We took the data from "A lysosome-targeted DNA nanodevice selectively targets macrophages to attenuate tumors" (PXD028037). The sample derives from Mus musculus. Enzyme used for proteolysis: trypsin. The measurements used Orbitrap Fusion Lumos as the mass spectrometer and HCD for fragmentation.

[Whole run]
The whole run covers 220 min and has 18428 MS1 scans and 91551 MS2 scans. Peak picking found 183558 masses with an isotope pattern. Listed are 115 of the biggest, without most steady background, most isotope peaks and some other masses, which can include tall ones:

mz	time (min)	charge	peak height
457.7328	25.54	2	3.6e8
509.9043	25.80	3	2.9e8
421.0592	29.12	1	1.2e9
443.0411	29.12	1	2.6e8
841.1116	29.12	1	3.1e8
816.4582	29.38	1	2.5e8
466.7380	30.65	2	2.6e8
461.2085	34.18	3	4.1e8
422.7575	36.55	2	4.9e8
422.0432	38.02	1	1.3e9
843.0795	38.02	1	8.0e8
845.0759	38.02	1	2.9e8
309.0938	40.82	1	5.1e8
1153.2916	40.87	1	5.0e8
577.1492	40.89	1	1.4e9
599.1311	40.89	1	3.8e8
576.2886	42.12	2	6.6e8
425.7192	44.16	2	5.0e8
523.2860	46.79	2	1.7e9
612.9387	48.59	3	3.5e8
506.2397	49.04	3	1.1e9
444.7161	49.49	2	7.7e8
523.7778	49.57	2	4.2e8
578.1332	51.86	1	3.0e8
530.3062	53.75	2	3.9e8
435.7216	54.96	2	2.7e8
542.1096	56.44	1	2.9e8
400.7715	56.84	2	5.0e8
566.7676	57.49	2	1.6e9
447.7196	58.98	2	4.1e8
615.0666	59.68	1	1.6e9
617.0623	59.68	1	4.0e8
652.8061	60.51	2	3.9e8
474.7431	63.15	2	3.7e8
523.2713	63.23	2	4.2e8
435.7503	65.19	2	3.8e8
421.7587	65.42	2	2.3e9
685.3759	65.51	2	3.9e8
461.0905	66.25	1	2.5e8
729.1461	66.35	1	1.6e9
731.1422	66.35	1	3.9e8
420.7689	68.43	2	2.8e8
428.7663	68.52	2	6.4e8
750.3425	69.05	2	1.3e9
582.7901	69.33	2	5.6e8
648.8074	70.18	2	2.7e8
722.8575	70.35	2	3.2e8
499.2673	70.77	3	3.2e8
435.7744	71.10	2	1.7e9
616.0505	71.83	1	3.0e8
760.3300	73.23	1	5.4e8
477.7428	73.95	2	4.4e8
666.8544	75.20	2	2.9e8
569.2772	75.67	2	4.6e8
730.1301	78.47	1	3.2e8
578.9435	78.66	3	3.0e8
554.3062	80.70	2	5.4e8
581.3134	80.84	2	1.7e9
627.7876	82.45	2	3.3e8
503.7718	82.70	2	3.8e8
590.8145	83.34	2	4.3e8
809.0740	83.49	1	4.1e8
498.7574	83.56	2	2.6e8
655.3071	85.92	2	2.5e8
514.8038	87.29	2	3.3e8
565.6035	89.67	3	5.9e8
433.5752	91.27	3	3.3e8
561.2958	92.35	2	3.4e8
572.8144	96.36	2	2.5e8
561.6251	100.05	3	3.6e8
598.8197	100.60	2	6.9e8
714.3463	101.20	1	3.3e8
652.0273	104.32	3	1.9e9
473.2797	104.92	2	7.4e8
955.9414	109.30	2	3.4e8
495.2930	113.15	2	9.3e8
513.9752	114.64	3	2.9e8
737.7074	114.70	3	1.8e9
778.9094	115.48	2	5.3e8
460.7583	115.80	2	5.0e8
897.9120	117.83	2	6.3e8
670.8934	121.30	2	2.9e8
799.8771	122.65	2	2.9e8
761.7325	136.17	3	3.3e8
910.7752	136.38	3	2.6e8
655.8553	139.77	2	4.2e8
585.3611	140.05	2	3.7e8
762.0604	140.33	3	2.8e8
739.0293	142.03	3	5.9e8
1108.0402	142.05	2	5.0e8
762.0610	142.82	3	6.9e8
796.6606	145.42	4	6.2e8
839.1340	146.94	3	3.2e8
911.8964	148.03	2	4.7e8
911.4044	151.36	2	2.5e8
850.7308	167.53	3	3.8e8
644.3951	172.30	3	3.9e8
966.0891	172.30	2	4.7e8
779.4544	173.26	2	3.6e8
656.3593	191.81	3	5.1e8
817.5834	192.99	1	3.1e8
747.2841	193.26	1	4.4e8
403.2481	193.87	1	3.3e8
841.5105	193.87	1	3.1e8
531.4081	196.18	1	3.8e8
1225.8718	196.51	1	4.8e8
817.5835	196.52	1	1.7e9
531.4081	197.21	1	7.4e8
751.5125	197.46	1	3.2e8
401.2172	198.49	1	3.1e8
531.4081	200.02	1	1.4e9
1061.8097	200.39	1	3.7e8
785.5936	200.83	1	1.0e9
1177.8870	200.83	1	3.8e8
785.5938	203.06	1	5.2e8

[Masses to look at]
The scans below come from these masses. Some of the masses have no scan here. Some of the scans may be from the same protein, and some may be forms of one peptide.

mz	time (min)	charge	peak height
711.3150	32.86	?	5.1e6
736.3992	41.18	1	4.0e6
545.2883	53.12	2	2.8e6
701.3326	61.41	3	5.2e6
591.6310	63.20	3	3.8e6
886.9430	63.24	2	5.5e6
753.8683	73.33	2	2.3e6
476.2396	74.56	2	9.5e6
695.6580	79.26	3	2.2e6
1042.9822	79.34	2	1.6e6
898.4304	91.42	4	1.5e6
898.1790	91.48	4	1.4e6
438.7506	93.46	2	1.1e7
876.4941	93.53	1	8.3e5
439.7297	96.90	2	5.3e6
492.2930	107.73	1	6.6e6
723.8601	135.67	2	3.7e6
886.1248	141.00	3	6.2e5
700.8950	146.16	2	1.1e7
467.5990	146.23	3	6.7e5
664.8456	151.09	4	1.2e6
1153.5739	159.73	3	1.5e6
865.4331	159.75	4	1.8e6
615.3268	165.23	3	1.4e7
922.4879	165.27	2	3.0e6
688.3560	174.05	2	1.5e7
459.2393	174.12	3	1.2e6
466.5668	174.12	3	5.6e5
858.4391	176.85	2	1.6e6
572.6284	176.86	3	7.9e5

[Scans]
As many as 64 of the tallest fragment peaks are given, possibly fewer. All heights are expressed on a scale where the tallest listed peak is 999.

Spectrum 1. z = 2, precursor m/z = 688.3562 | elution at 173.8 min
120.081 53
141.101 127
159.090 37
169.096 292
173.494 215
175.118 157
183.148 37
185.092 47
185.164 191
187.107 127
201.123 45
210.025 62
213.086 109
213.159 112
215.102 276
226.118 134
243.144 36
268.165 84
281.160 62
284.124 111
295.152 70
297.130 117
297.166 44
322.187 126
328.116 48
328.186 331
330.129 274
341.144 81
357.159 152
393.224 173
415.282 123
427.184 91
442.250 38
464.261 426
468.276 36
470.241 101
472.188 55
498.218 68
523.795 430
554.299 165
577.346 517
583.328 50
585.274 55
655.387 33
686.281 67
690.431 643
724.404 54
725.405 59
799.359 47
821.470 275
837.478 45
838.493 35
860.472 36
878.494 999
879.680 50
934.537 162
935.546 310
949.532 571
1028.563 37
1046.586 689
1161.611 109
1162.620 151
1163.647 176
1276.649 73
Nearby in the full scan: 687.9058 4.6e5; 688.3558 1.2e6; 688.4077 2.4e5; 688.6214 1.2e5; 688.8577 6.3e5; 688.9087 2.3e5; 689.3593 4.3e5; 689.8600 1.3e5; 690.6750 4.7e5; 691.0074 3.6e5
Rank 1: VDDPAGMLLAAFR
Certainty: almost certain
Runners-up: none
Protein: Tapasin (Tapbp, Q9R233)
Peak labels: 878.494 y8+, 1046.586 y10+, 690.431 y6+, 949.532 y9+, 577.346 y5+, 523.795 y10++, 464.261 y4+, 169.096 int(PA), 215.102 b2+, 821.470 y7+, 330.129 b3+, 393.224 y3+, 175.118 y1+, 357.159 int(PAGM), 1162.620 y11+ iso1, 226.118 int(PAG), 187.107 a2+, 141.101 int(PA-CO), 322.187 y2+, 284.124 int(DPA), 213.086 int(DP), 1161.611 y11+, 470.241 int(PAGML), 427.184 b4+, 341.144 int(DPAG), 1276.649 y12+, 498.218 b5+, 686.281 b7+, 120.081 immonium F, 583.328 int(PAGMLL), 328.116 int(DDP), 799.359 b8+, 185.092 int(DP-CO)

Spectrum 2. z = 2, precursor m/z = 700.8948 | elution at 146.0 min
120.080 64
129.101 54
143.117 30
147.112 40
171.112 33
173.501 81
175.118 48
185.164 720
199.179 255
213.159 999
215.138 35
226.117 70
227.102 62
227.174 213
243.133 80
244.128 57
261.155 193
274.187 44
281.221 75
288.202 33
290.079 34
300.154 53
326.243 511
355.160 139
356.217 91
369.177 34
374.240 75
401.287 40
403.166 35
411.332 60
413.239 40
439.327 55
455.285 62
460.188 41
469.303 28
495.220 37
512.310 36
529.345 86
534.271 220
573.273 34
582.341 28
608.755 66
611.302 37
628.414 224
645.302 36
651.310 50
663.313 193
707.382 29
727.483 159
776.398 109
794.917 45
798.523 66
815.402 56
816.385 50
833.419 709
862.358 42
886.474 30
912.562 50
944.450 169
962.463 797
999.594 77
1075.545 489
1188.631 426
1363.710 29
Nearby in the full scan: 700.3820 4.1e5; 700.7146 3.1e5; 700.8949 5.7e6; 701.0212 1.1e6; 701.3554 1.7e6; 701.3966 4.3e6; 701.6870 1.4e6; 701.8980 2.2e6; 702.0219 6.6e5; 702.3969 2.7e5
Rank 1: LVLLEGLEC[Carbamidomethyl]INK
Certainty: almost certain
Runners-up: none
Protein: Interferon-activable protein 205-A (Ifi205a, Q8CGE8)
Peak labels: 213.159 b2+, 962.463 y8+, 185.164 a2+, 833.419 y7+, 326.243 b3+, 1075.545 y9+, 1188.631 y10+, 199.179 int(LL-CO), 534.271 y4+, 227.174 int(LL), 261.155 y2+, 663.313 y5+, 944.450 y8-H2O+, 776.398 y6+, 356.217 int(LLE), 243.133 int(LE), 374.240 y3+, 455.285 int(VLLE), 411.332 a4+, 244.128 y2-NH3+, 815.402 y7-H2O+, 439.327 b4+, 129.101 y1-H2O+, 300.154 int(LEG), 816.385 y7-NH3+, 460.188 int(GLEC[Carbamidomethyl]), 413.239 int(LLEG), 147.112 y1+, 645.302 y5-H2O+, 403.166 int(LEC[Carbamidomethyl]), 215.138 int(LE-CO), 290.079 int(EC[Carbamidomethyl]), 171.112 int(GL), 143.117 int(GL-CO)

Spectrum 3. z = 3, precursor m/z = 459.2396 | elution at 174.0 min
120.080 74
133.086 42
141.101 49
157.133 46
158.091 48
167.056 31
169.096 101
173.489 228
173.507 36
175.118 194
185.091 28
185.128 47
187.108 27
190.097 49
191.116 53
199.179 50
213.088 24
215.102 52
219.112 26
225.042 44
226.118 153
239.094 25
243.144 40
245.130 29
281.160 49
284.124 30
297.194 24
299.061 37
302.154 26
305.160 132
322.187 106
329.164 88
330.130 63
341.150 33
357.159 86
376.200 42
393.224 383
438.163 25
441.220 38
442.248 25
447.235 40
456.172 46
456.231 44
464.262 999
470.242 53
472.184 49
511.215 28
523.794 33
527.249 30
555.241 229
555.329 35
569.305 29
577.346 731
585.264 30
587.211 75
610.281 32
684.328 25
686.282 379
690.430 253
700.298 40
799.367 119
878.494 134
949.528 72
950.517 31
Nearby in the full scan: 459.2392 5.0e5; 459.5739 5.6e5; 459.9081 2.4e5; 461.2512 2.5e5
The same neutral mass as scan 1, at another charge and at about the same time. Recurring here: scan 1's y2+, y3+, y4+, y5+, y6+, y8+, y9+ and y10++.
Rank 1: VDDPAGMLLAAFR
Certainty: almost certain
Runners-up: none
Protein: Tapasin (Tapbp, Q9R233)
Peak labels: 464.262 y4+, 577.346 y5+, 393.224 y3+, 686.282 b7+, 690.430 y6+, 555.241 b6+, 175.118 y1+, 226.118 int(PAG), 878.494 y8+, 305.160 y2-NH3+, 799.367 b8+, 322.187 y2+, 169.096 int(PA), 357.159 int(PAGM), 120.080 immonium F, 949.528 y9+, 330.130 b3+, 470.242 int(PAGML), 191.116 int(AF-CO), 215.102 b2+, 141.101 int(PA-CO), 158.091 y1-NH3+, 185.128 int(LA), 157.133 int(LA-CO), 376.200 y3-NH3+, 447.235 y4-NH3+, 523.794 y10++, 527.249 a6+, 284.124 int(DPA), 245.130 int(ML), 185.091 int(DP-CO), 187.108 a2+, 302.154 int(GML), 219.112 int(AF), 213.088 int(DP)

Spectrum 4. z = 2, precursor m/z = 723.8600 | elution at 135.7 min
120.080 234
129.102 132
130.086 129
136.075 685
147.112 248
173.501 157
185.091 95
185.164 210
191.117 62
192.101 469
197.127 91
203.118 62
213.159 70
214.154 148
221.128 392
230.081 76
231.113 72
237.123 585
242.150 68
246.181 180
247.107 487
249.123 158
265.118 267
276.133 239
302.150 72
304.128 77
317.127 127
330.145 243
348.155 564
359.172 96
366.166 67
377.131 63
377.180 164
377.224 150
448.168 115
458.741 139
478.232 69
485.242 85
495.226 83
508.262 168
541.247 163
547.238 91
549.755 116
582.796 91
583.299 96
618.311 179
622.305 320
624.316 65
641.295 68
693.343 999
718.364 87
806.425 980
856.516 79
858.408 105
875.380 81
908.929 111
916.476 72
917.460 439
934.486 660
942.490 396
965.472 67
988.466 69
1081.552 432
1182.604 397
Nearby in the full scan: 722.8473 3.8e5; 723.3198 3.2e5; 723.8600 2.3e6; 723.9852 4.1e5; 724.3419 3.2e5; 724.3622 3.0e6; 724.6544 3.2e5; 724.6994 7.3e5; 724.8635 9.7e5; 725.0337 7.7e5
Rank 1: YTTFQIANMMVK
Certainty: almost certain
Runners-up: none
Protein: Interferon-activable protein 205-A (Ifi205a, Q8CGE8)
Peak labels: 693.343 y6+, 806.425 y7+, 136.075 immonium Y, 934.486 y8+, 237.123 a2+, 348.155 b3-H2O+, 247.107 b2-H2O+, 917.460 y8-NH3+, 1081.552 y9+, 1182.604 y10+, 221.128 int(TF-CO), 622.305 y5+, 265.118 b2+, 147.112 y1+, 276.133 int(FQ), 120.080 immonium F, 246.181 y2+, 508.262 y4+, 377.180 int(TFQ), 249.123 int(TF), 377.224 y3+, 214.154 int(QI-CO), 129.102 y1-H2O+, 130.086 y1-NH3+, 317.127 int(ANM), 448.168 int(ANMM), 359.172 int(TFQ-H2O), 583.299 y10-H2O++ iso1, 582.796 y10-H2O++, 495.226 b4-H2O+, 231.113 int(TF-H2O), 478.232 int(TTFQ), 242.150 int(QI), 641.295 b5+, 366.166 b3+, 377.131 int(NMM)

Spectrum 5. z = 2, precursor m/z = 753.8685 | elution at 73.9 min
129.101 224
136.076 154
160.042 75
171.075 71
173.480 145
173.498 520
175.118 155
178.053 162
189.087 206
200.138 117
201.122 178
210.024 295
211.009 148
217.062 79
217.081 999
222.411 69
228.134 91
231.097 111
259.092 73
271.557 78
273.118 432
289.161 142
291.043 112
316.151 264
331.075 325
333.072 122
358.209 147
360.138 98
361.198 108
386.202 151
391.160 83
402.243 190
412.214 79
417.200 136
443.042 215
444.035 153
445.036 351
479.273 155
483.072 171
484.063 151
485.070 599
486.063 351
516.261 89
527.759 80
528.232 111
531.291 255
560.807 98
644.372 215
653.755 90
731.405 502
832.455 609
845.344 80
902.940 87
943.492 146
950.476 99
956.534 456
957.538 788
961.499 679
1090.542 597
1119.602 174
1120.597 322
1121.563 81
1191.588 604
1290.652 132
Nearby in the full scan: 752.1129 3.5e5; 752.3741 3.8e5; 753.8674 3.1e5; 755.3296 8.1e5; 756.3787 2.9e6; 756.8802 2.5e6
Rank 1: SEVTEETSLEINR
Certainty: almost certain
Runners-up: none
Protein: Interferon-activable protein 205-A (Ifi205a, Q8CGE8)
Peak labels: 217.081 b2+, 961.499 y8+, 832.455 y7+, 1191.588 y10+, 1090.542 y9+, 731.405 y6+, 316.151 b3+, 531.291 y4+, 644.372 y5+, 189.087 a2+, 402.243 y3+, 201.122 int(VT), 175.118 y1+, 943.492 y8-H2O+, 289.161 y2+, 417.200 b4+, 1290.652 y11+, 200.138 int(IN-CO), 528.232 b5-H2O+, 231.097 int(TE), 360.138 int(TEE), 228.134 int(IN), 845.344 b8-H2O+, 259.092 int(EE)

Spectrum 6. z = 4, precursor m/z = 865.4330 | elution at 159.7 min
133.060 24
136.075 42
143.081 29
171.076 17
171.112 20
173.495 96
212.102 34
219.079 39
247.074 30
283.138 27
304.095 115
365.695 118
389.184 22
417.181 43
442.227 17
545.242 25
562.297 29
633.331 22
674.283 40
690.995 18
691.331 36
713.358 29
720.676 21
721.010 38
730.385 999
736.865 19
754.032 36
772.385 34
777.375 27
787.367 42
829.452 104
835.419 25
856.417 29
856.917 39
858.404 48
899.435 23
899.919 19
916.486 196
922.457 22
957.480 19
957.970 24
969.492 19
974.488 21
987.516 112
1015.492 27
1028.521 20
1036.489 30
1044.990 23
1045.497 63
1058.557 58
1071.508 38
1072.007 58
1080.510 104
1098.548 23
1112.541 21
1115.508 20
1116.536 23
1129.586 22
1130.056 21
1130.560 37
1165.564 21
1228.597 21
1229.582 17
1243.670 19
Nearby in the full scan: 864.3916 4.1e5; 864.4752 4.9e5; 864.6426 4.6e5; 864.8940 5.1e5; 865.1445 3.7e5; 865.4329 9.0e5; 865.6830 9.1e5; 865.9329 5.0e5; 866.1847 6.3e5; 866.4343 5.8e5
Rank 1: DMGLQELAEQLQTTKEESGAVAAAASVPAQSTAR
Certainty: almost certain
Runners-up: none
Protein: Apoptosis-associated speck-like protein containing a CARD (Pycard, Q9EPB4)
Peak labels: 730.385 y7+, 916.486 y9+, 365.695 y7++, 304.095 b3+, 987.516 y10+, 1080.510 b20++, 829.452 y8+, 1058.557 y11+, 1072.007 b20-NH3++, 858.404 b8+, 417.181 b4+, 787.367 b7+, 674.283 b6+, 219.079 a2+, 1071.508 b20-H2O++, 1130.560 b21++ iso1, 1036.489 b19-NH3++, 247.074 b2+, 143.081 int(AA), 562.297 y5+, 713.358 y7-NH3+, 835.419 b15-NH3++, 545.242 b5+, 899.435 b16-H2O++, 1044.990 b19++, 1129.586 y12+, 633.331 y6+, 389.184 a4+, 1130.056 b21++, 1165.564 b22++, 1228.597 b11+, 171.112 int(GL), 1115.508 b10+, 899.919 b16-NH3++, 442.227 int(QELA)

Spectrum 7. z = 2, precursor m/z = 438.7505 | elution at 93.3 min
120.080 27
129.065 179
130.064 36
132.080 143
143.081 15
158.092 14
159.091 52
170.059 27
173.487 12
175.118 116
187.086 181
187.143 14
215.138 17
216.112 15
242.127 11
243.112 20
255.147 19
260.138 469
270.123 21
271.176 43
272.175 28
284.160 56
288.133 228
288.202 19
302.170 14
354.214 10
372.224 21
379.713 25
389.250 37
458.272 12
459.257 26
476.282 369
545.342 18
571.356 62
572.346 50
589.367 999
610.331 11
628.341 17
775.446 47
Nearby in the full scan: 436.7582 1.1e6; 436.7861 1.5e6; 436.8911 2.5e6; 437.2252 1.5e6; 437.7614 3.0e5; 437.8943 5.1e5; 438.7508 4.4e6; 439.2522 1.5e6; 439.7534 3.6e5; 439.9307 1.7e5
Rank 1: TWLSTIR
Certainty: almost certain
Runners-up: none
Protein: Tapasin (Tapbp, Q9R233)
Peak labels: 589.367 y5+, 260.138 a2+, 476.282 y4+, 288.133 b2+, 175.118 y1+, 571.356 y5-H2O+, 284.160 int(LST-H2O), 159.091 immonium W, 572.346 y5-NH3+, 775.446 y6+, 271.176 y2-NH3+, 389.250 y3+, 459.257 y4-NH3+, 379.713 y6-NH3++, 372.224 y3-NH3+, 270.123 b2-H2O+, 288.202 y2+, 215.138 int(TI), 302.170 int(LST), 187.143 int(TI-CO), 158.092 y1-NH3+, 458.272 y4-H2O+

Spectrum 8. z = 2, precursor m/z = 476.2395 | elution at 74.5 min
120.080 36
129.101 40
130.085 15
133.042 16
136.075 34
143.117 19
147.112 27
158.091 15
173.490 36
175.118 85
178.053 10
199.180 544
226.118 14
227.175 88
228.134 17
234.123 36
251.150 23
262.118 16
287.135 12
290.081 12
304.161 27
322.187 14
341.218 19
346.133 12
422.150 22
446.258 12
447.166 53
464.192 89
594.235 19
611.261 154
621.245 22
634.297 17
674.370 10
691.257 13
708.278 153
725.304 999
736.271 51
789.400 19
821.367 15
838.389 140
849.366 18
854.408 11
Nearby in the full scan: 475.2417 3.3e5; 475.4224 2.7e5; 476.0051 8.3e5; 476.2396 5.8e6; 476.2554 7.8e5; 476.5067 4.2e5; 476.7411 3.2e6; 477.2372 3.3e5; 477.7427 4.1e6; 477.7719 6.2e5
Rank 1: LINFC[Carbamidomethyl]ER
Certainty: almost certain
Runners-up: none
Protein: Interferon-activable protein 205-A (Ifi205a, Q8CGE8)
Peak labels: 725.304 y5+, 199.180 a2+, 611.261 y4+, 708.278 y5-NH3+, 838.389 y6+, 464.192 y3+, 227.175 b2+, 175.118 y1+, 447.166 y3-NH3+, 234.123 int(NF-CO), 120.080 immonium F, 304.161 y2+, 422.150 int(NFC[Carbamidomethyl]), 341.218 b3+, 594.235 y4-NH3+, 228.134 int(IN), 262.118 int(NF), 133.042 immonium C(cam), 821.367 y6-NH3+, 158.091 y1-NH3+, 287.135 y2-NH3+, 290.081 int(C[Carbamidomethyl]E)

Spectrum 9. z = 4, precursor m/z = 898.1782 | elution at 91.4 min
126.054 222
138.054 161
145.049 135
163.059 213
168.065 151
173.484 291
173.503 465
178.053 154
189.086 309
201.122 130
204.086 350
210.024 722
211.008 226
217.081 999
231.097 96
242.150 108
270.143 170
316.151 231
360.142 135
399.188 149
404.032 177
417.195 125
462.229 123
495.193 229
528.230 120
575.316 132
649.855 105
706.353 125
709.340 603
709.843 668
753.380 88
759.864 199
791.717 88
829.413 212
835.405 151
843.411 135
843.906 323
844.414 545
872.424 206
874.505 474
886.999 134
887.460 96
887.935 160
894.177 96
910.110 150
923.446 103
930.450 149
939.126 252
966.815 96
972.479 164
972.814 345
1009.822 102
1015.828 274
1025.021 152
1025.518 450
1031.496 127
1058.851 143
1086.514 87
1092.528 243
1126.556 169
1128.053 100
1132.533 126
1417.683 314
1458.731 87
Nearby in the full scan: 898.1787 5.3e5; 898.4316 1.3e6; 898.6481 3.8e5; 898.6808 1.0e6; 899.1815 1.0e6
Relative to scan 5, the neutral mass is about 2082.96 Da heavier. Shared peaks include that scan's b2+, b3+ and b4+.
Rank 1: SEVTEETSLEINRQEASPATPTSTTSHMLASER
Certainty: highly likely
Runners-up: none
Protein: Interferon-activable protein 205-A (Ifi205a, Q8CGE8)
Peak labels: 217.081 b2+, 709.843 y13++ iso1, 709.340 y13++, 844.414 y16++ iso1, 972.814 y27+++ iso1, 843.906 y16++, 1417.683 y13+, 189.086 a2+, 316.151 b3+, 759.864 y14++, 270.143 int(PAT), 1126.556 b21-H2O++, 972.479 y27+++, 835.405 y16-NH3++, 930.450 y8+, 399.188 b4-H2O+, 360.142 int(TEE), 843.411 y7+, 575.316 y5+, 1031.496 y9+, 1132.533 y10+, 706.353 y6+, 417.195 b4+, 462.229 y4+, 528.230 b5-H2O+, 753.380 y21+++

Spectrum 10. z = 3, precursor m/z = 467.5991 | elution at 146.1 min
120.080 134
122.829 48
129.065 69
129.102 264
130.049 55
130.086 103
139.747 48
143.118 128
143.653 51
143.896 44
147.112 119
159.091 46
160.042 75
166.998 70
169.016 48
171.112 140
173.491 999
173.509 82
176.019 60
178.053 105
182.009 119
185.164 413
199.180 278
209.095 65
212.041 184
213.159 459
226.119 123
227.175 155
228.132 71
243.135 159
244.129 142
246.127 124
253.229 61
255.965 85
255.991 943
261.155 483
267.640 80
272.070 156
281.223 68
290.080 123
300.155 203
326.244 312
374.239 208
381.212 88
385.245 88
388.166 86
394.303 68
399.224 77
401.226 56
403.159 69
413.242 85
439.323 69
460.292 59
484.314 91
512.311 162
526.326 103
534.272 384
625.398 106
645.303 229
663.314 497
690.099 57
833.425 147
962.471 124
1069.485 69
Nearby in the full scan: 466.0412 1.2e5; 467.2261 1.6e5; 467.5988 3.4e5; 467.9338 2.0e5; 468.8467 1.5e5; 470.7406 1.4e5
The same neutral mass as scan 2, at another charge and at about the same time. Recurring here: scan 2's b4+, y1+, y2+, y3+, y4+, y5+, y7+ and y8+.
Rank 1: LVLLEGLEC[Carbamidomethyl]INK
Certainty: almost certain
Runners-up: none
Protein: Interferon-activable protein 205-A (Ifi205a, Q8CGE8)
Peak labels: 663.314 y5+, 261.155 y2+, 213.159 b2+, 185.164 a2+, 534.272 y4+, 326.244 b3+, 129.102 y1-H2O+, 645.303 y5-H2O+, 374.239 y3+, 300.155 int(LEG), 833.425 y7+, 244.129 y2-NH3+, 962.471 y8+, 147.112 y1+, 625.398 b6+, 130.086 y1-NH3+, 388.166 int(C[Carbamidomethyl]IN), 413.242 int(LLEG), 267.640 y4++, 439.323 b4+

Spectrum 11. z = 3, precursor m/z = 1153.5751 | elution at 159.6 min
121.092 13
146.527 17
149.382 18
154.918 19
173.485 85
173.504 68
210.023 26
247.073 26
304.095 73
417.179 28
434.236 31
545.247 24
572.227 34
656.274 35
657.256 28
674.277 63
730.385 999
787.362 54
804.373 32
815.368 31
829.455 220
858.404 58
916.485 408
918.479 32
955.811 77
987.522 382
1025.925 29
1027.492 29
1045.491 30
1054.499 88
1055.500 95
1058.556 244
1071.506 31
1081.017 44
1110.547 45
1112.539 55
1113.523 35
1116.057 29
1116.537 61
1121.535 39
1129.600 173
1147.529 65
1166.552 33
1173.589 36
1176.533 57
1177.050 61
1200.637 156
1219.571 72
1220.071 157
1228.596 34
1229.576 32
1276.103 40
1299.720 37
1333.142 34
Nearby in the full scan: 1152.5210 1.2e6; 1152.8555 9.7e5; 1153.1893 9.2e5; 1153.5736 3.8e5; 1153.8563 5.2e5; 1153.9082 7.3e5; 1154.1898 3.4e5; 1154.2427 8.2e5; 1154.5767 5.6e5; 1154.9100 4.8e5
Same neutral mass as scan 6, in a different charge state and at about the same time. The peaks in common include that scan's b8+, b11+, y7+, y8+, y9+, y10+, y11+ and y12+.
Rank 1: DMGLQELAEQLQTTKEESGAVAAAASVPAQSTAR
Certainty: almost certain
Runners-up: none
Protein: Apoptosis-associated speck-like protein containing a CARD (Pycard, Q9EPB4)
Peak labels: 730.385 y7+, 916.485 y9+, 987.522 y10+, 1058.556 y11+, 829.455 y8+, 1129.600 y12+, 1200.637 y13+, 304.095 b3+, 674.277 b6+, 858.404 b8+, 787.362 b7+, 1121.535 b21-NH3++, 1299.720 y14+, 656.274 b6-H2O+, 1228.596 b11+, 1071.506 b20-H2O++, 434.236 y4+, 1116.057 y23++, 657.256 b6-NH3+, 417.179 b4+, 247.073 b2+, 545.247 b5+

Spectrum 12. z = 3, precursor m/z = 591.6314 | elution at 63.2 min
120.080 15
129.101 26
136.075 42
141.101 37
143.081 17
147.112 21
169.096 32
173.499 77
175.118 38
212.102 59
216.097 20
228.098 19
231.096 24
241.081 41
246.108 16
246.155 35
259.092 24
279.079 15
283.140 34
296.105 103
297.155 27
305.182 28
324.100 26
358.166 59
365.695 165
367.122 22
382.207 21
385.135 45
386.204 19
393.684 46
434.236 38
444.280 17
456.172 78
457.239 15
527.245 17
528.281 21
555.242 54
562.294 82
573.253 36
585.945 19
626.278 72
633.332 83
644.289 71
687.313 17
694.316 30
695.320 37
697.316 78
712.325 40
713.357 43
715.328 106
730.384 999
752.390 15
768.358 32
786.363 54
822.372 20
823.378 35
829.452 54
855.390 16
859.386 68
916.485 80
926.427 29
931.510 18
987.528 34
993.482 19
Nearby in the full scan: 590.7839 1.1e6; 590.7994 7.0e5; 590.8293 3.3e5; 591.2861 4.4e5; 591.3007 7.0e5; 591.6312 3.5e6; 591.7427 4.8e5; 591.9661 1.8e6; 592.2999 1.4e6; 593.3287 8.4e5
Compared with scan 6, the neutral mass is about 1685.83 Da lighter. The peaks in common include that scan's y5+, y6+, y7+, y7++, y8+, y9+ and y10+.
Rank 1: EESGAVAAAASVPAQSTAR
Certainty: almost certain
Runners-up: none
Protein: Apoptosis-associated speck-like protein containing a CARD (Pycard, Q9EPB4)
Peak labels: 730.384 y7+, 365.695 y7++, 715.328 b8+, 633.332 y6+, 562.294 y5+, 916.485 y9+, 456.172 b5-H2O+, 697.316 b8-H2O+, 626.278 b7-H2O+, 644.289 b7+, 786.363 b9+, 555.242 b6-H2O+, 829.452 y8+, 385.135 b4-H2O+, 713.357 y7-NH3+, 241.081 b2-H2O+, 434.236 y4+, 175.118 y1+, 141.101 int(PA-CO), 573.253 b6+, 246.155 y2+, 987.528 y10+, 768.358 b9-H2O+, 169.096 int(PA), 926.427 b11-H2O+, 297.155 int(PAQ), 231.096 a2+, 259.092 b2+, 216.097 int(QS), 143.081 int(AA)

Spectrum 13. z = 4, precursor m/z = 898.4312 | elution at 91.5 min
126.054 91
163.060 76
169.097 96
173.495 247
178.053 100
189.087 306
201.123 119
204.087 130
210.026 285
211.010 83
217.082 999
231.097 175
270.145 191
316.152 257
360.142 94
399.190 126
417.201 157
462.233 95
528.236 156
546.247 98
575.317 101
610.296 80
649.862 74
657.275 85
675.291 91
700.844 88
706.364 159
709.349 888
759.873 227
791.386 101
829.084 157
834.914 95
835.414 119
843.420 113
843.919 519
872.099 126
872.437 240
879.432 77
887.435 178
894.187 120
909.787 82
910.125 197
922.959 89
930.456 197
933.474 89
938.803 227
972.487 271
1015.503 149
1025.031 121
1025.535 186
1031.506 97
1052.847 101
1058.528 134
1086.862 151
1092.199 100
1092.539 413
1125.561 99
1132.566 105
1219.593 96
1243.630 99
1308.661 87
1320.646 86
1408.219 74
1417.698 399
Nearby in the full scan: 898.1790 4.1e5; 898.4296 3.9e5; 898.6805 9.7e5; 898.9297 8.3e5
Rank 1: SEVTEETSLEINRQEASPATPTSTTSHMLASER selected as M+1
Certainty: almost certain
Runners-up: none
Protein: Interferon-activable protein 205-A (Ifi205a, Q8CGE8)
Peak labels: 217.082 b2+, 709.349 y13++, 843.919 y16++, 1092.539 y30+++ iso1, 1417.698 y13+, 189.087 a2+, 972.487 y27+++, 316.152 b3+, 872.437 y24+++ iso1, 759.873 y14++, 938.803 y26+++, 910.125 y25+++ iso1, 930.456 y8+, 270.145 int(PAT), 887.435 y17++, 706.364 y6+, 829.084 y23+++, 417.201 b4+, 528.236 b5-H2O+, 1015.503 y28+++, 872.099 y24+++, 399.190 b4-H2O+, 201.123 int(VT), 835.414 y16-H2O++ iso1, 843.420 y7+, 575.317 y5+, 791.386 y22+++, 1092.199 y30+++, 546.247 b5+, 1031.506 y9+, 1219.593 y11+, 169.097 int(PA), 834.914 y16-H2O++, 462.233 y4+, 360.142 int(TEE), 675.291 b6+, 922.959 y18++, 1320.646 y12+, 657.275 b6-H2O+, 909.787 y25+++, 610.296 y11++

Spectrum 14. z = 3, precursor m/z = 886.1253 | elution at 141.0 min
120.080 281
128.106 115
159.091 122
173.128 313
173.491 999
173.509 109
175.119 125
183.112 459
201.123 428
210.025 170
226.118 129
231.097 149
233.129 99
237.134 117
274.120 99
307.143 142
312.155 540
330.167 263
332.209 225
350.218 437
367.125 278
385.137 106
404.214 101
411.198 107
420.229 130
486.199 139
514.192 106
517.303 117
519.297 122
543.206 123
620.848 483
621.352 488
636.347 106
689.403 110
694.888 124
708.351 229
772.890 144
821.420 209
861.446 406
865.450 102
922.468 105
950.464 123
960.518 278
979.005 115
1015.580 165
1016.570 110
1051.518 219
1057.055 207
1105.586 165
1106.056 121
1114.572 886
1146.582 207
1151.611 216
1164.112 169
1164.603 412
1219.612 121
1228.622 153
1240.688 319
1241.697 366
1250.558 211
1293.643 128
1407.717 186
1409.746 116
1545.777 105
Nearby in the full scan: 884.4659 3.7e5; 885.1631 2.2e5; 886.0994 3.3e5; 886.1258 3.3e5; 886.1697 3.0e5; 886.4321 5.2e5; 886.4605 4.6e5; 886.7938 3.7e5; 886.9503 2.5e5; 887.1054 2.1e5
Rank 1: VTEVDGVLDALHGSVLTEGQYQAVR
Certainty: almost certain
Runners-up: none
Protein: Apoptosis-associated speck-like protein containing a CARD (Pycard, Q9EPB4)
Peak labels: 1114.572 y21++, 312.155 b3-H2O+, 183.112 b2-H2O+, 201.123 b2+, 1164.603 y10+, 173.128 a2+, 330.167 b3+, 1051.518 y9+, 821.420 y7+, 1146.582 y10-H2O+, 1057.055 y20++, 1407.717 y13+, 1164.112 y22++, 1105.586 y21-H2O++, 1228.622 y23++, 231.097 int(TE), 772.890 y14++, 175.119 y1+, 950.464 y8+, 1106.056 y21-NH3++, 1219.612 y23-H2O++, 979.005 y18++, 636.347 y5+, 922.468 y17++

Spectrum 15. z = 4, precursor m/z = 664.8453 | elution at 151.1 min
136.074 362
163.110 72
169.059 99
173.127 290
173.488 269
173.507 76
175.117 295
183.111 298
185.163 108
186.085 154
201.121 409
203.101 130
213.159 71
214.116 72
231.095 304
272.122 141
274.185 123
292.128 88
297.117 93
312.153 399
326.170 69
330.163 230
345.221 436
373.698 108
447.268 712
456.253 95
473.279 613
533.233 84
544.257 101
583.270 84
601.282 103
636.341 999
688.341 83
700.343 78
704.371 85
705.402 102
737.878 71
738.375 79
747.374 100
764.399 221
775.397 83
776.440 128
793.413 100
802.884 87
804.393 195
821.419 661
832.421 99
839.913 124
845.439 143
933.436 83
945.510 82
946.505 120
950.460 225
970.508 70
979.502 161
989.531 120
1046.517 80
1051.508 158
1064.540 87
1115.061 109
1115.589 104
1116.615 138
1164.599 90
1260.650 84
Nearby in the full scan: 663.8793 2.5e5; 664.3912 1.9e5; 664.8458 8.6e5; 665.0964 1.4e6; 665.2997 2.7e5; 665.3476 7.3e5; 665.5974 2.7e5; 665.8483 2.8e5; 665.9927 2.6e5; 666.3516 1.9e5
The same neutral mass as scan 14, at another charge, but 10 min later. Recurring here: scan 14's b2+, b3+, y1+, y5+, y7+, y8+, y9+ and y10+.
Rank 1: VTEVDGVLDALHGSVLTEGQYQAVR
Certainty: almost certain
Runners-up: none
Protein: Apoptosis-associated speck-like protein containing a CARD (Pycard, Q9EPB4)
Peak labels: 636.341 y5+, 821.419 y7+, 473.279 y4+, 345.221 y3+, 201.121 b2+, 312.153 b3-H2O+, 136.074 immonium Y, 231.095 int(TE), 183.111 b2-H2O+, 175.117 y1+, 173.127 a2+, 330.163 b3+, 950.460 y8+, 764.399 y6+, 804.393 y7-NH3+, 1051.508 y9+, 186.085 int(GQ), 272.122 int(VDG), 203.101 int(TE-CO), 274.185 y2+, 185.163 int(VL-CO), 601.282 b6+, 544.257 b5+, 747.374 y6-NH3+, 456.253 y4-NH3+, 1164.599 y10+, 292.128 int(QY), 583.270 b6-H2O+, 933.436 y8-NH3+, 688.341 b14-H2O++, 738.375 b15-H2O++ iso1, 700.343 b7+, 213.159 int(VL), 737.878 b15-H2O++

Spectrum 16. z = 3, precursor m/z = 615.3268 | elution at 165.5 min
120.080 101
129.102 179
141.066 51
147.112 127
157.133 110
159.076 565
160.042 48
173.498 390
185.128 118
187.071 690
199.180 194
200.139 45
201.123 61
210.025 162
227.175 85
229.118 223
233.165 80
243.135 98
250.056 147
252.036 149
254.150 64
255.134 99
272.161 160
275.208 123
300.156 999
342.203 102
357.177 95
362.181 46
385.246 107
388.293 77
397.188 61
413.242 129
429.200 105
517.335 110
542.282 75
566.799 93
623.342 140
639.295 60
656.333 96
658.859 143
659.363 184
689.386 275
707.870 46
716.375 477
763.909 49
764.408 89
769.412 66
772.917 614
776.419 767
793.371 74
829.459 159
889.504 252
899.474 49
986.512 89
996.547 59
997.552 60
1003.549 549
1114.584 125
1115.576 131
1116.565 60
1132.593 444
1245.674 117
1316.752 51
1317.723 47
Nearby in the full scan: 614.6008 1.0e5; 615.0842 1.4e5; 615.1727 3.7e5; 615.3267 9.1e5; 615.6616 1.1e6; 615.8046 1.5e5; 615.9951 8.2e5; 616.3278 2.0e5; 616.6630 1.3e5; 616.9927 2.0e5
Rank 1: DAILDALENLSGDELKK
Certainty: almost certain
Runners-up: none
Protein: Apoptosis-associated speck-like protein containing a CARD (Pycard, Q9EPB4)
Peak labels: 300.156 b3+, 776.419 y7+, 187.071 b2+, 772.917 y14++, 159.076 a2+, 1003.549 y9+, 716.375 y13++, 1132.593 y10+, 689.386 y6+, 889.504 y8+, 229.118 int(LD), 199.180 int(IL-CO), 659.363 y12++ iso1, 129.102 y1-H2O+, 272.161 a3+, 829.459 y15++, 658.859 y12++, 623.342 y11++, 413.242 b4+, 147.112 y1+, 1114.584 y10-H2O+, 275.208 y2+, 185.128 int(AI), 1245.674 y11+, 157.133 int(AI-CO), 517.335 y4+, 385.246 a4+, 429.200 int(DALE), 342.203 int(ILD), 243.135 int(LE), 357.177 int(LEN), 566.799 y10++, 764.408 y14-NH3++, 986.512 y9-NH3+, 227.175 int(IL), 388.293 y3+, 201.123 int(LS), 763.909 y14-H2O++

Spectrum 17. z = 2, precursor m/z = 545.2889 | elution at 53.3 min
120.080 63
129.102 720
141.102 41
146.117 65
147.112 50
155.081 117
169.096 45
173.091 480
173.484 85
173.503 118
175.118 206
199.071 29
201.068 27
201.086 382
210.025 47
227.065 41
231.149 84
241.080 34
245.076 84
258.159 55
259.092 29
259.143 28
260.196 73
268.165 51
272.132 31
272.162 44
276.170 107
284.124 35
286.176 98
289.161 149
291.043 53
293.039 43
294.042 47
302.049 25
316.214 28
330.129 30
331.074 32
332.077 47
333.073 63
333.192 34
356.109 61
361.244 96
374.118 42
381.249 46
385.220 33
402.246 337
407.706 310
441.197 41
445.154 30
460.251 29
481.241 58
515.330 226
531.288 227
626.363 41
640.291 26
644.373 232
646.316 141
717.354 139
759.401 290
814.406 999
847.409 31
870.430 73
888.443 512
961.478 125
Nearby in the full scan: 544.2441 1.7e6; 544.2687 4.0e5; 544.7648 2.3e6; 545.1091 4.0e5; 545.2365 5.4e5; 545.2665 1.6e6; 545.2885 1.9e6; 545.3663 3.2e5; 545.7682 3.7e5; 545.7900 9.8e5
Rank 1: KFPADAGLDR
Certainty: almost certain
Runners-up: none
Protein: Interferon-activable protein 205-A (Ifi205a, Q8CGE8)
Peak labels: 814.406 y8+, 407.706 y8++, 531.288 y5+, 175.118 y1+, 646.316 y6+, 717.354 y7+, 961.478 y9+, 276.170 b2+, 120.080 immonium F, 481.241 y9++, 258.159 b2-H2O+, 284.124 int(PAD), 385.220 y3-H2O+, 272.132 y2-H2O+, 460.251 y4+, 259.143 b2-NH3+

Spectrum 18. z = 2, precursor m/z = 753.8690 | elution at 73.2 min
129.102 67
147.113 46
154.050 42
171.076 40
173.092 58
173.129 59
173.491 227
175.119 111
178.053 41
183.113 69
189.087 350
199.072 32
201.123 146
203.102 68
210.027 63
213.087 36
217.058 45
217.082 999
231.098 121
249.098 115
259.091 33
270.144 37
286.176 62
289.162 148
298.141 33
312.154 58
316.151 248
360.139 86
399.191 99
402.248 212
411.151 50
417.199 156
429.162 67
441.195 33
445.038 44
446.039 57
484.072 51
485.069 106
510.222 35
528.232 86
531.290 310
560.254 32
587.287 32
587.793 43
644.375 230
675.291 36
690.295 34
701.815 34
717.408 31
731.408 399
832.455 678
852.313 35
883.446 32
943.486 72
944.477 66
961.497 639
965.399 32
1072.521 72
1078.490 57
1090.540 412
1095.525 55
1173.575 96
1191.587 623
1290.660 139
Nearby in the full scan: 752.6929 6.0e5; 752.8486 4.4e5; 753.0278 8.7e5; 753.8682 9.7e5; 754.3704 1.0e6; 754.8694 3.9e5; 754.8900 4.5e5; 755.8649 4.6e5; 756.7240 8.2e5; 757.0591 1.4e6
The same precursor as scan 5. The peaks in common include that scan's y4+, y5+, y6+, y7+, y8+, y9+, y10+ and y11+.
Rank 1: SEVTEETSLEINR
Certainty: almost certain
Runners-up: none
Protein: Interferon-activable protein 205-A (Ifi205a, Q8CGE8)
Peak labels: 217.082 b2+, 832.455 y7+, 961.497 y8+, 1191.587 y10+, 1090.540 y9+, 731.408 y6+, 189.087 a2+, 531.290 y4+, 316.151 b3+, 644.375 y5+, 402.248 y3+, 417.199 b4+, 289.162 y2+, 201.123 int(VT), 1290.660 y11+, 231.098 int(TE), 175.119 y1+, 399.191 b4-H2O+, 1173.575 y10-H2O+, 528.232 b5-H2O+, 360.139 int(TEE), 943.486 y8-H2O+, 1072.521 y9-H2O+, 183.113 int(VT-H2O), 203.102 int(TE-CO), 944.477 y8-NH3+, 173.129 int(VT-CO), 587.793 y10-H2O++ iso1, 675.291 b6+, 213.087 int(TE-H2O), 298.141 b3-H2O+, 259.091 int(EE), 199.072 b2-H2O+, 587.287 y10-H2O++

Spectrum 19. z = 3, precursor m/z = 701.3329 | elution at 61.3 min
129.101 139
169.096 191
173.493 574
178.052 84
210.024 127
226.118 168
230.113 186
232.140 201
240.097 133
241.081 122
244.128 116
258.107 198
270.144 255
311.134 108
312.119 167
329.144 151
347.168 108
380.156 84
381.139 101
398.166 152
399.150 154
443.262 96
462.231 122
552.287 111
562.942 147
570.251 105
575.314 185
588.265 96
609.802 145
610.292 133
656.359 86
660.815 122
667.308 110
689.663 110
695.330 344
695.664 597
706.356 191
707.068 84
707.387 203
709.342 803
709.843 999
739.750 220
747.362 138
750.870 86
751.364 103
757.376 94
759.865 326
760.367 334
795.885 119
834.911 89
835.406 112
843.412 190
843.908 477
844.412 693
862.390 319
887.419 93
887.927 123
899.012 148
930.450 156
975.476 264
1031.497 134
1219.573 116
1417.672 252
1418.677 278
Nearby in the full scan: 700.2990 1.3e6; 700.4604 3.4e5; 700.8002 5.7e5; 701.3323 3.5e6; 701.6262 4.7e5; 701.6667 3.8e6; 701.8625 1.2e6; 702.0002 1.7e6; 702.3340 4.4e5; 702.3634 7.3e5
Against scan 9, this peptide measures about 1487.71 Da lighter. Shared peaks include scan 9's y6+, y7+, y8+, y9+, y13+, y13++, y14++ and y16++.
Rank 1: QEASPATPTSTTSHMLASER
Certainty: almost certain
Runners-up: none
Protein: Interferon-activable protein 205-A (Ifi205a, Q8CGE8)
Peak labels: 709.843 y13++ iso1, 709.342 y13++, 844.412 y16++ iso1, 695.664 p-NH3+++, 843.908 y16++, 695.330 p-H2O+++, 760.367 y14++ iso1, 759.865 y14++, 1418.677 y13+ iso1, 270.144 int(PAT), 1417.672 y13+, 258.107 b2+, 706.356 y6+, 169.096 int(PA), 843.412 y7+, 230.113 a2+, 575.314 y5+, 312.119 b3-NH3+, 930.450 y8+, 399.150 b4-NH3+, 398.166 b4-H2O+, 329.144 b3+, 1031.497 y9+, 240.097 b2-H2O+, 610.292 y11++, 887.927 y17++ iso1, 462.231 y4+, 241.081 b2-NH3+, 660.815 y12++, 1219.573 y11+, 835.406 y16-NH3++, 667.308 b7-H2O+, 311.134 b3-H2O+, 887.419 y17++, 834.911 y16-H2O++

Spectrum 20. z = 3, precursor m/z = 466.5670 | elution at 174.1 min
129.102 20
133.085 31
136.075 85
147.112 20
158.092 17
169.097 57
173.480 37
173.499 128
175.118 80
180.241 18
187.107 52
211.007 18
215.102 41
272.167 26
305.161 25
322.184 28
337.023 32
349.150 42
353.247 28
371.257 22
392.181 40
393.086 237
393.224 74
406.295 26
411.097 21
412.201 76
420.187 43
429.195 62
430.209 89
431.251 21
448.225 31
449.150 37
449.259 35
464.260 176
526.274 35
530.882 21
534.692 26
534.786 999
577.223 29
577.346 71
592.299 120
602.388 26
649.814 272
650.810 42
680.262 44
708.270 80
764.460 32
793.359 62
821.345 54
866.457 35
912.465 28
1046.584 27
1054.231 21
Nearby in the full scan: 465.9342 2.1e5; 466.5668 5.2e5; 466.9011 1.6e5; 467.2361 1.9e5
Relative to scan 1, the neutral mass is about 21.98 Da heavier. The peaks in common include that scan's b2+, y1+, y2+, y3+, y4+, y5+ and y10+. Moved by the same mass: scan 1's b7+ to 708.270, b8+ to 821.345.
Rank 1: VDDPAGMLLAAFR and a sodium ion in place of a proton (+21.982 Da), position not fixed by the fragments
Certainty: highly likely
Runners-up: none
Protein: Tapasin (Tapbp, Q9R233)
Peak labels: 649.814 y12++, 464.260 y4+, 592.299 y11++, 175.118 y1+, 708.270 b7+, 393.224 y3+, 577.346 y5+, 821.345 b8+, 187.107 a2+, 215.102 b2+, 577.223 b6+, 322.184 y2+, 1046.584 y10+, 305.161 y2-NH3+, 158.092 y1-NH3+

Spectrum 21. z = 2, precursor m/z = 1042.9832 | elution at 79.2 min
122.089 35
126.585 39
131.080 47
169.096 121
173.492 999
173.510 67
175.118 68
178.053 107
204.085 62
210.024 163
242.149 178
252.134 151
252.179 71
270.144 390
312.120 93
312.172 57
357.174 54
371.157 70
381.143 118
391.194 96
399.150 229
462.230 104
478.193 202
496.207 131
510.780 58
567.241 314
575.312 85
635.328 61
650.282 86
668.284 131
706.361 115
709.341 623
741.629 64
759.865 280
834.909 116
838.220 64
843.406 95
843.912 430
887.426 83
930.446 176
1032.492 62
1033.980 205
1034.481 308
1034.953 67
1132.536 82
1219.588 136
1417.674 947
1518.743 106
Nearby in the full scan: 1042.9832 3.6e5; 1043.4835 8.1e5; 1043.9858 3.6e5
Relative to scan 19, this peptide measures about 17.03 Da lighter. The peaks in common include scan 19's y7+, y8+, y11+, y13+, y13++, y14++, y16++ and y17++. Moved by the same mass: that scan's b3+ to 312.120.
Rank 1: [Gln->pyro-Glu]-QEASPATPTSTTSHMLASER
Certainty: almost certain
Runners-up: none
Protein: Interferon-activable protein 205-A (Ifi205a, Q8CGE8)
Peak labels: 1417.674 y13+, 709.341 y13++, 843.912 y16++, 270.144 int(PAT), 567.241 b6+, 1034.481 p-NH3++, 759.865 y14++, 399.150 b4+, 1033.980 p-H2O++, 478.193 b5-H2O+, 930.446 y8+, 252.134 int(PAT-H2O), 1219.588 y11+, 496.207 b5+, 668.284 b7+, 169.096 int(PA), 381.143 b4-H2O+, 834.909 y16-H2O++, 706.361 y6+, 1518.743 y14+, 462.230 y4+, 391.194 y3+, 843.406 y7+, 312.120 b3+, 650.282 b7-H2O+, 575.312 y5+, 887.426 y17++, 1132.536 y10+, 371.157 a4+, 175.118 y1+, 357.174 int(SPAT)

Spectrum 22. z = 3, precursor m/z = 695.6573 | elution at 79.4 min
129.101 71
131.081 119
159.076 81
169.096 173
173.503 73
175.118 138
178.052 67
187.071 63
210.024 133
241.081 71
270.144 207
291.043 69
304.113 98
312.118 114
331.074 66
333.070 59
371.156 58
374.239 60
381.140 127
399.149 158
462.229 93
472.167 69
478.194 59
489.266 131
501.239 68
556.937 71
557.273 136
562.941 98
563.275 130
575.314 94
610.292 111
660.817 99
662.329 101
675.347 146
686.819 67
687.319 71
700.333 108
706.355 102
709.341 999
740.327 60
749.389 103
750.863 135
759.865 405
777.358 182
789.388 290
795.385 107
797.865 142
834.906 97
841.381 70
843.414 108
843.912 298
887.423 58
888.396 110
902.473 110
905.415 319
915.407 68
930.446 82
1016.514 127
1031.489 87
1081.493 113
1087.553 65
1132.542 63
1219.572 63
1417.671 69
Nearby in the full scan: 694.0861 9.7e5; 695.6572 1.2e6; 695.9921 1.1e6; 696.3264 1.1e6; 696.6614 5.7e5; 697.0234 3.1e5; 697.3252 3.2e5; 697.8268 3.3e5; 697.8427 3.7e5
Same neutral mass as scan 21, at another charge and at about the same time. The peaks in common include scan 21's y8+, y10+, y11+, y13+, y13++, y14++, y16++ and y17++.
Rank 1: [Gln->pyro-Glu]-QEASPATPTSTTSHMLASER
Certainty: almost certain
Runners-up: none
Protein: Interferon-activable protein 205-A (Ifi205a, Q8CGE8)
Peak labels: 709.341 y13++, 759.865 y14++, 843.912 y16++, 270.144 int(PAT), 169.096 int(PA), 399.149 b4+, 175.118 y1+, 750.863 y14-H2O++, 381.140 b4-H2O+, 131.081 int(AS-CO), 312.118 b3+, 610.292 y11++, 700.333 y13-H2O++, 843.414 y7+, 795.385 y15++, 706.355 y6+, 660.817 y12++, 834.906 y16-H2O++, 575.314 y5+, 462.229 y4+, 1031.489 y9+, 930.446 y8+, 159.076 int(AS), 241.081 b2+, 1417.671 y13+, 1132.542 y10+, 1219.572 y11+, 478.194 b5-H2O+, 371.156 a4+, 887.423 y17++

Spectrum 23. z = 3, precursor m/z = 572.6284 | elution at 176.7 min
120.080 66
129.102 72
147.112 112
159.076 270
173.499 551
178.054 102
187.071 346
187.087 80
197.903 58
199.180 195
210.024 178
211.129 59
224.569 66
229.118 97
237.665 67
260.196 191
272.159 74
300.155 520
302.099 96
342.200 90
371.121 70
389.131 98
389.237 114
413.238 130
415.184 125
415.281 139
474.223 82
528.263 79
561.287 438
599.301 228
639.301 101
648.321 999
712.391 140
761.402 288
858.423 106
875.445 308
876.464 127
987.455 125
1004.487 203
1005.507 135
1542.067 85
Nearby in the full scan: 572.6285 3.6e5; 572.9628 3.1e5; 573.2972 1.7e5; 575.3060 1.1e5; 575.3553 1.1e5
Relative to scan 16, the neutral mass is about 128.10 Da lighter. Recurring here: that scan's b2+, b3+, b4+ and y1+. Shifted by that mass: that scan's y3+ to 260.196 (y2+ here), y4+ to 389.237 (y3+ here), y6+ to 561.287 (y5+ here), y7+ to 648.321 (y6+ here), y8+ to 761.402 (y7+ here).
Rank 1: DAILDALENLSGDELK
Certainty: almost certain
Runners-up: none
Protein: Apoptosis-associated speck-like protein containing a CARD (Pycard, Q9EPB4)
Peak labels: 648.321 y6+, 300.155 b3+, 561.287 y5+, 187.071 b2+, 875.445 y8+, 761.402 y7+, 159.076 a2+, 599.301 b6+, 1004.487 y9+, 260.196 y2+, 712.391 b7+, 413.238 b4+, 987.455 y9-NH3+, 415.184 int(GDEL), 389.237 y3+, 147.112 y1+, 858.423 y8-NH3+, 389.131 int(SGDE), 229.118 int(LD), 302.099 int(GDE), 342.200 int(ILD), 528.263 b5+, 272.159 a3+, 129.102 y1-H2O+

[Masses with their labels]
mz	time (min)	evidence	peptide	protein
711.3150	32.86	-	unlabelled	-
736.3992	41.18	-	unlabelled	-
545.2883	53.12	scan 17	KFPADAGLDR	Ifi205a
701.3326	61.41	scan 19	QEASPATPTSTTSHMLASER	Ifi205a
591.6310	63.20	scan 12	EESGAVAAAASVPAQSTAR	Pycard
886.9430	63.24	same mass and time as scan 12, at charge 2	EESGAVAAAASVPAQSTAR	Pycard
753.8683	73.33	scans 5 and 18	SEVTEETSLEINR	Ifi205a
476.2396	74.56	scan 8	LINFC[Carbamidomethyl]ER	Ifi205a
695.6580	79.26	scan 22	[Gln->pyro-Glu]-QEASPATPTSTTSHMLASER	Ifi205a
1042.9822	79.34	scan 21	[Gln->pyro-Glu]-QEASPATPTSTTSHMLASER	Ifi205a
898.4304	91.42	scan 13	SEVTEETSLEINRQEASPATPTSTTSHMLASER selected as M+1	Ifi205a
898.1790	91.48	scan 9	SEVTEETSLEINRQEASPATPTSTTSHMLASER	Ifi205a
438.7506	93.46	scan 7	TWLSTIR	Tapbp
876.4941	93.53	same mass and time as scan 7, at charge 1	TWLSTIR	Tapbp
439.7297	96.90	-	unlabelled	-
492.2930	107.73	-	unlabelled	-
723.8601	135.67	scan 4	YTTFQIANMMVK	Ifi205a
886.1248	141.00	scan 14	VTEVDGVLDALHGSVLTEGQYQAVR	Pycard
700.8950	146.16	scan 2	LVLLEGLEC[Carbamidomethyl]INK	Ifi205a
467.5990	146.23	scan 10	LVLLEGLEC[Carbamidomethyl]INK	Ifi205a
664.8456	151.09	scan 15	VTEVDGVLDALHGSVLTEGQYQAVR	Pycard
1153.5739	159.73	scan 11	DMGLQELAEQLQTTKEESGAVAAAASVPAQSTAR	Pycard
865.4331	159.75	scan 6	DMGLQELAEQLQTTKEESGAVAAAASVPAQSTAR	Pycard
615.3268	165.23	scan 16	DAILDALENLSGDELKK	Pycard
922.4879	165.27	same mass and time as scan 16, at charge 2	DAILDALENLSGDELKK	Pycard
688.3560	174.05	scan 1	VDDPAGMLLAAFR	Tapbp
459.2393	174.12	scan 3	VDDPAGMLLAAFR	Tapbp
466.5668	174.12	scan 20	VDDPAGMLLAAFR + a sodium ion in place of a proton (+21.982 Da) (site open)	Tapbp
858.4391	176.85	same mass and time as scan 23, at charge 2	DAILDALENLSGDELK	Pycard
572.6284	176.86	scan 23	DAILDALENLSGDELK	Pycard

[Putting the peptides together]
- Scans 1, 3, 7 and 20: 2 peptides of Tapasin (Tapbp, Q9R233). These scans cover residues 71-83 and 350-356 of its 465 residues.
- Scans 2, 4, 5, 8, 9, 10, 13, 17, 18, 19, 21 and 22: 7 peptides of Interferon-activable protein 205-A (Ifi205a, Q8CGE8). These scans cover residues 8-19, 43-71 and 87-119 of its 404 residues.
- Scans 6, 11, 12, 14, 15, 16 and 23: 5 peptides of Apoptosis-associated speck-like protein containing a CARD (Pycard, Q9EPB4). These scans cover residues 6-22, 75-108 and 124-148 of its 193 residues.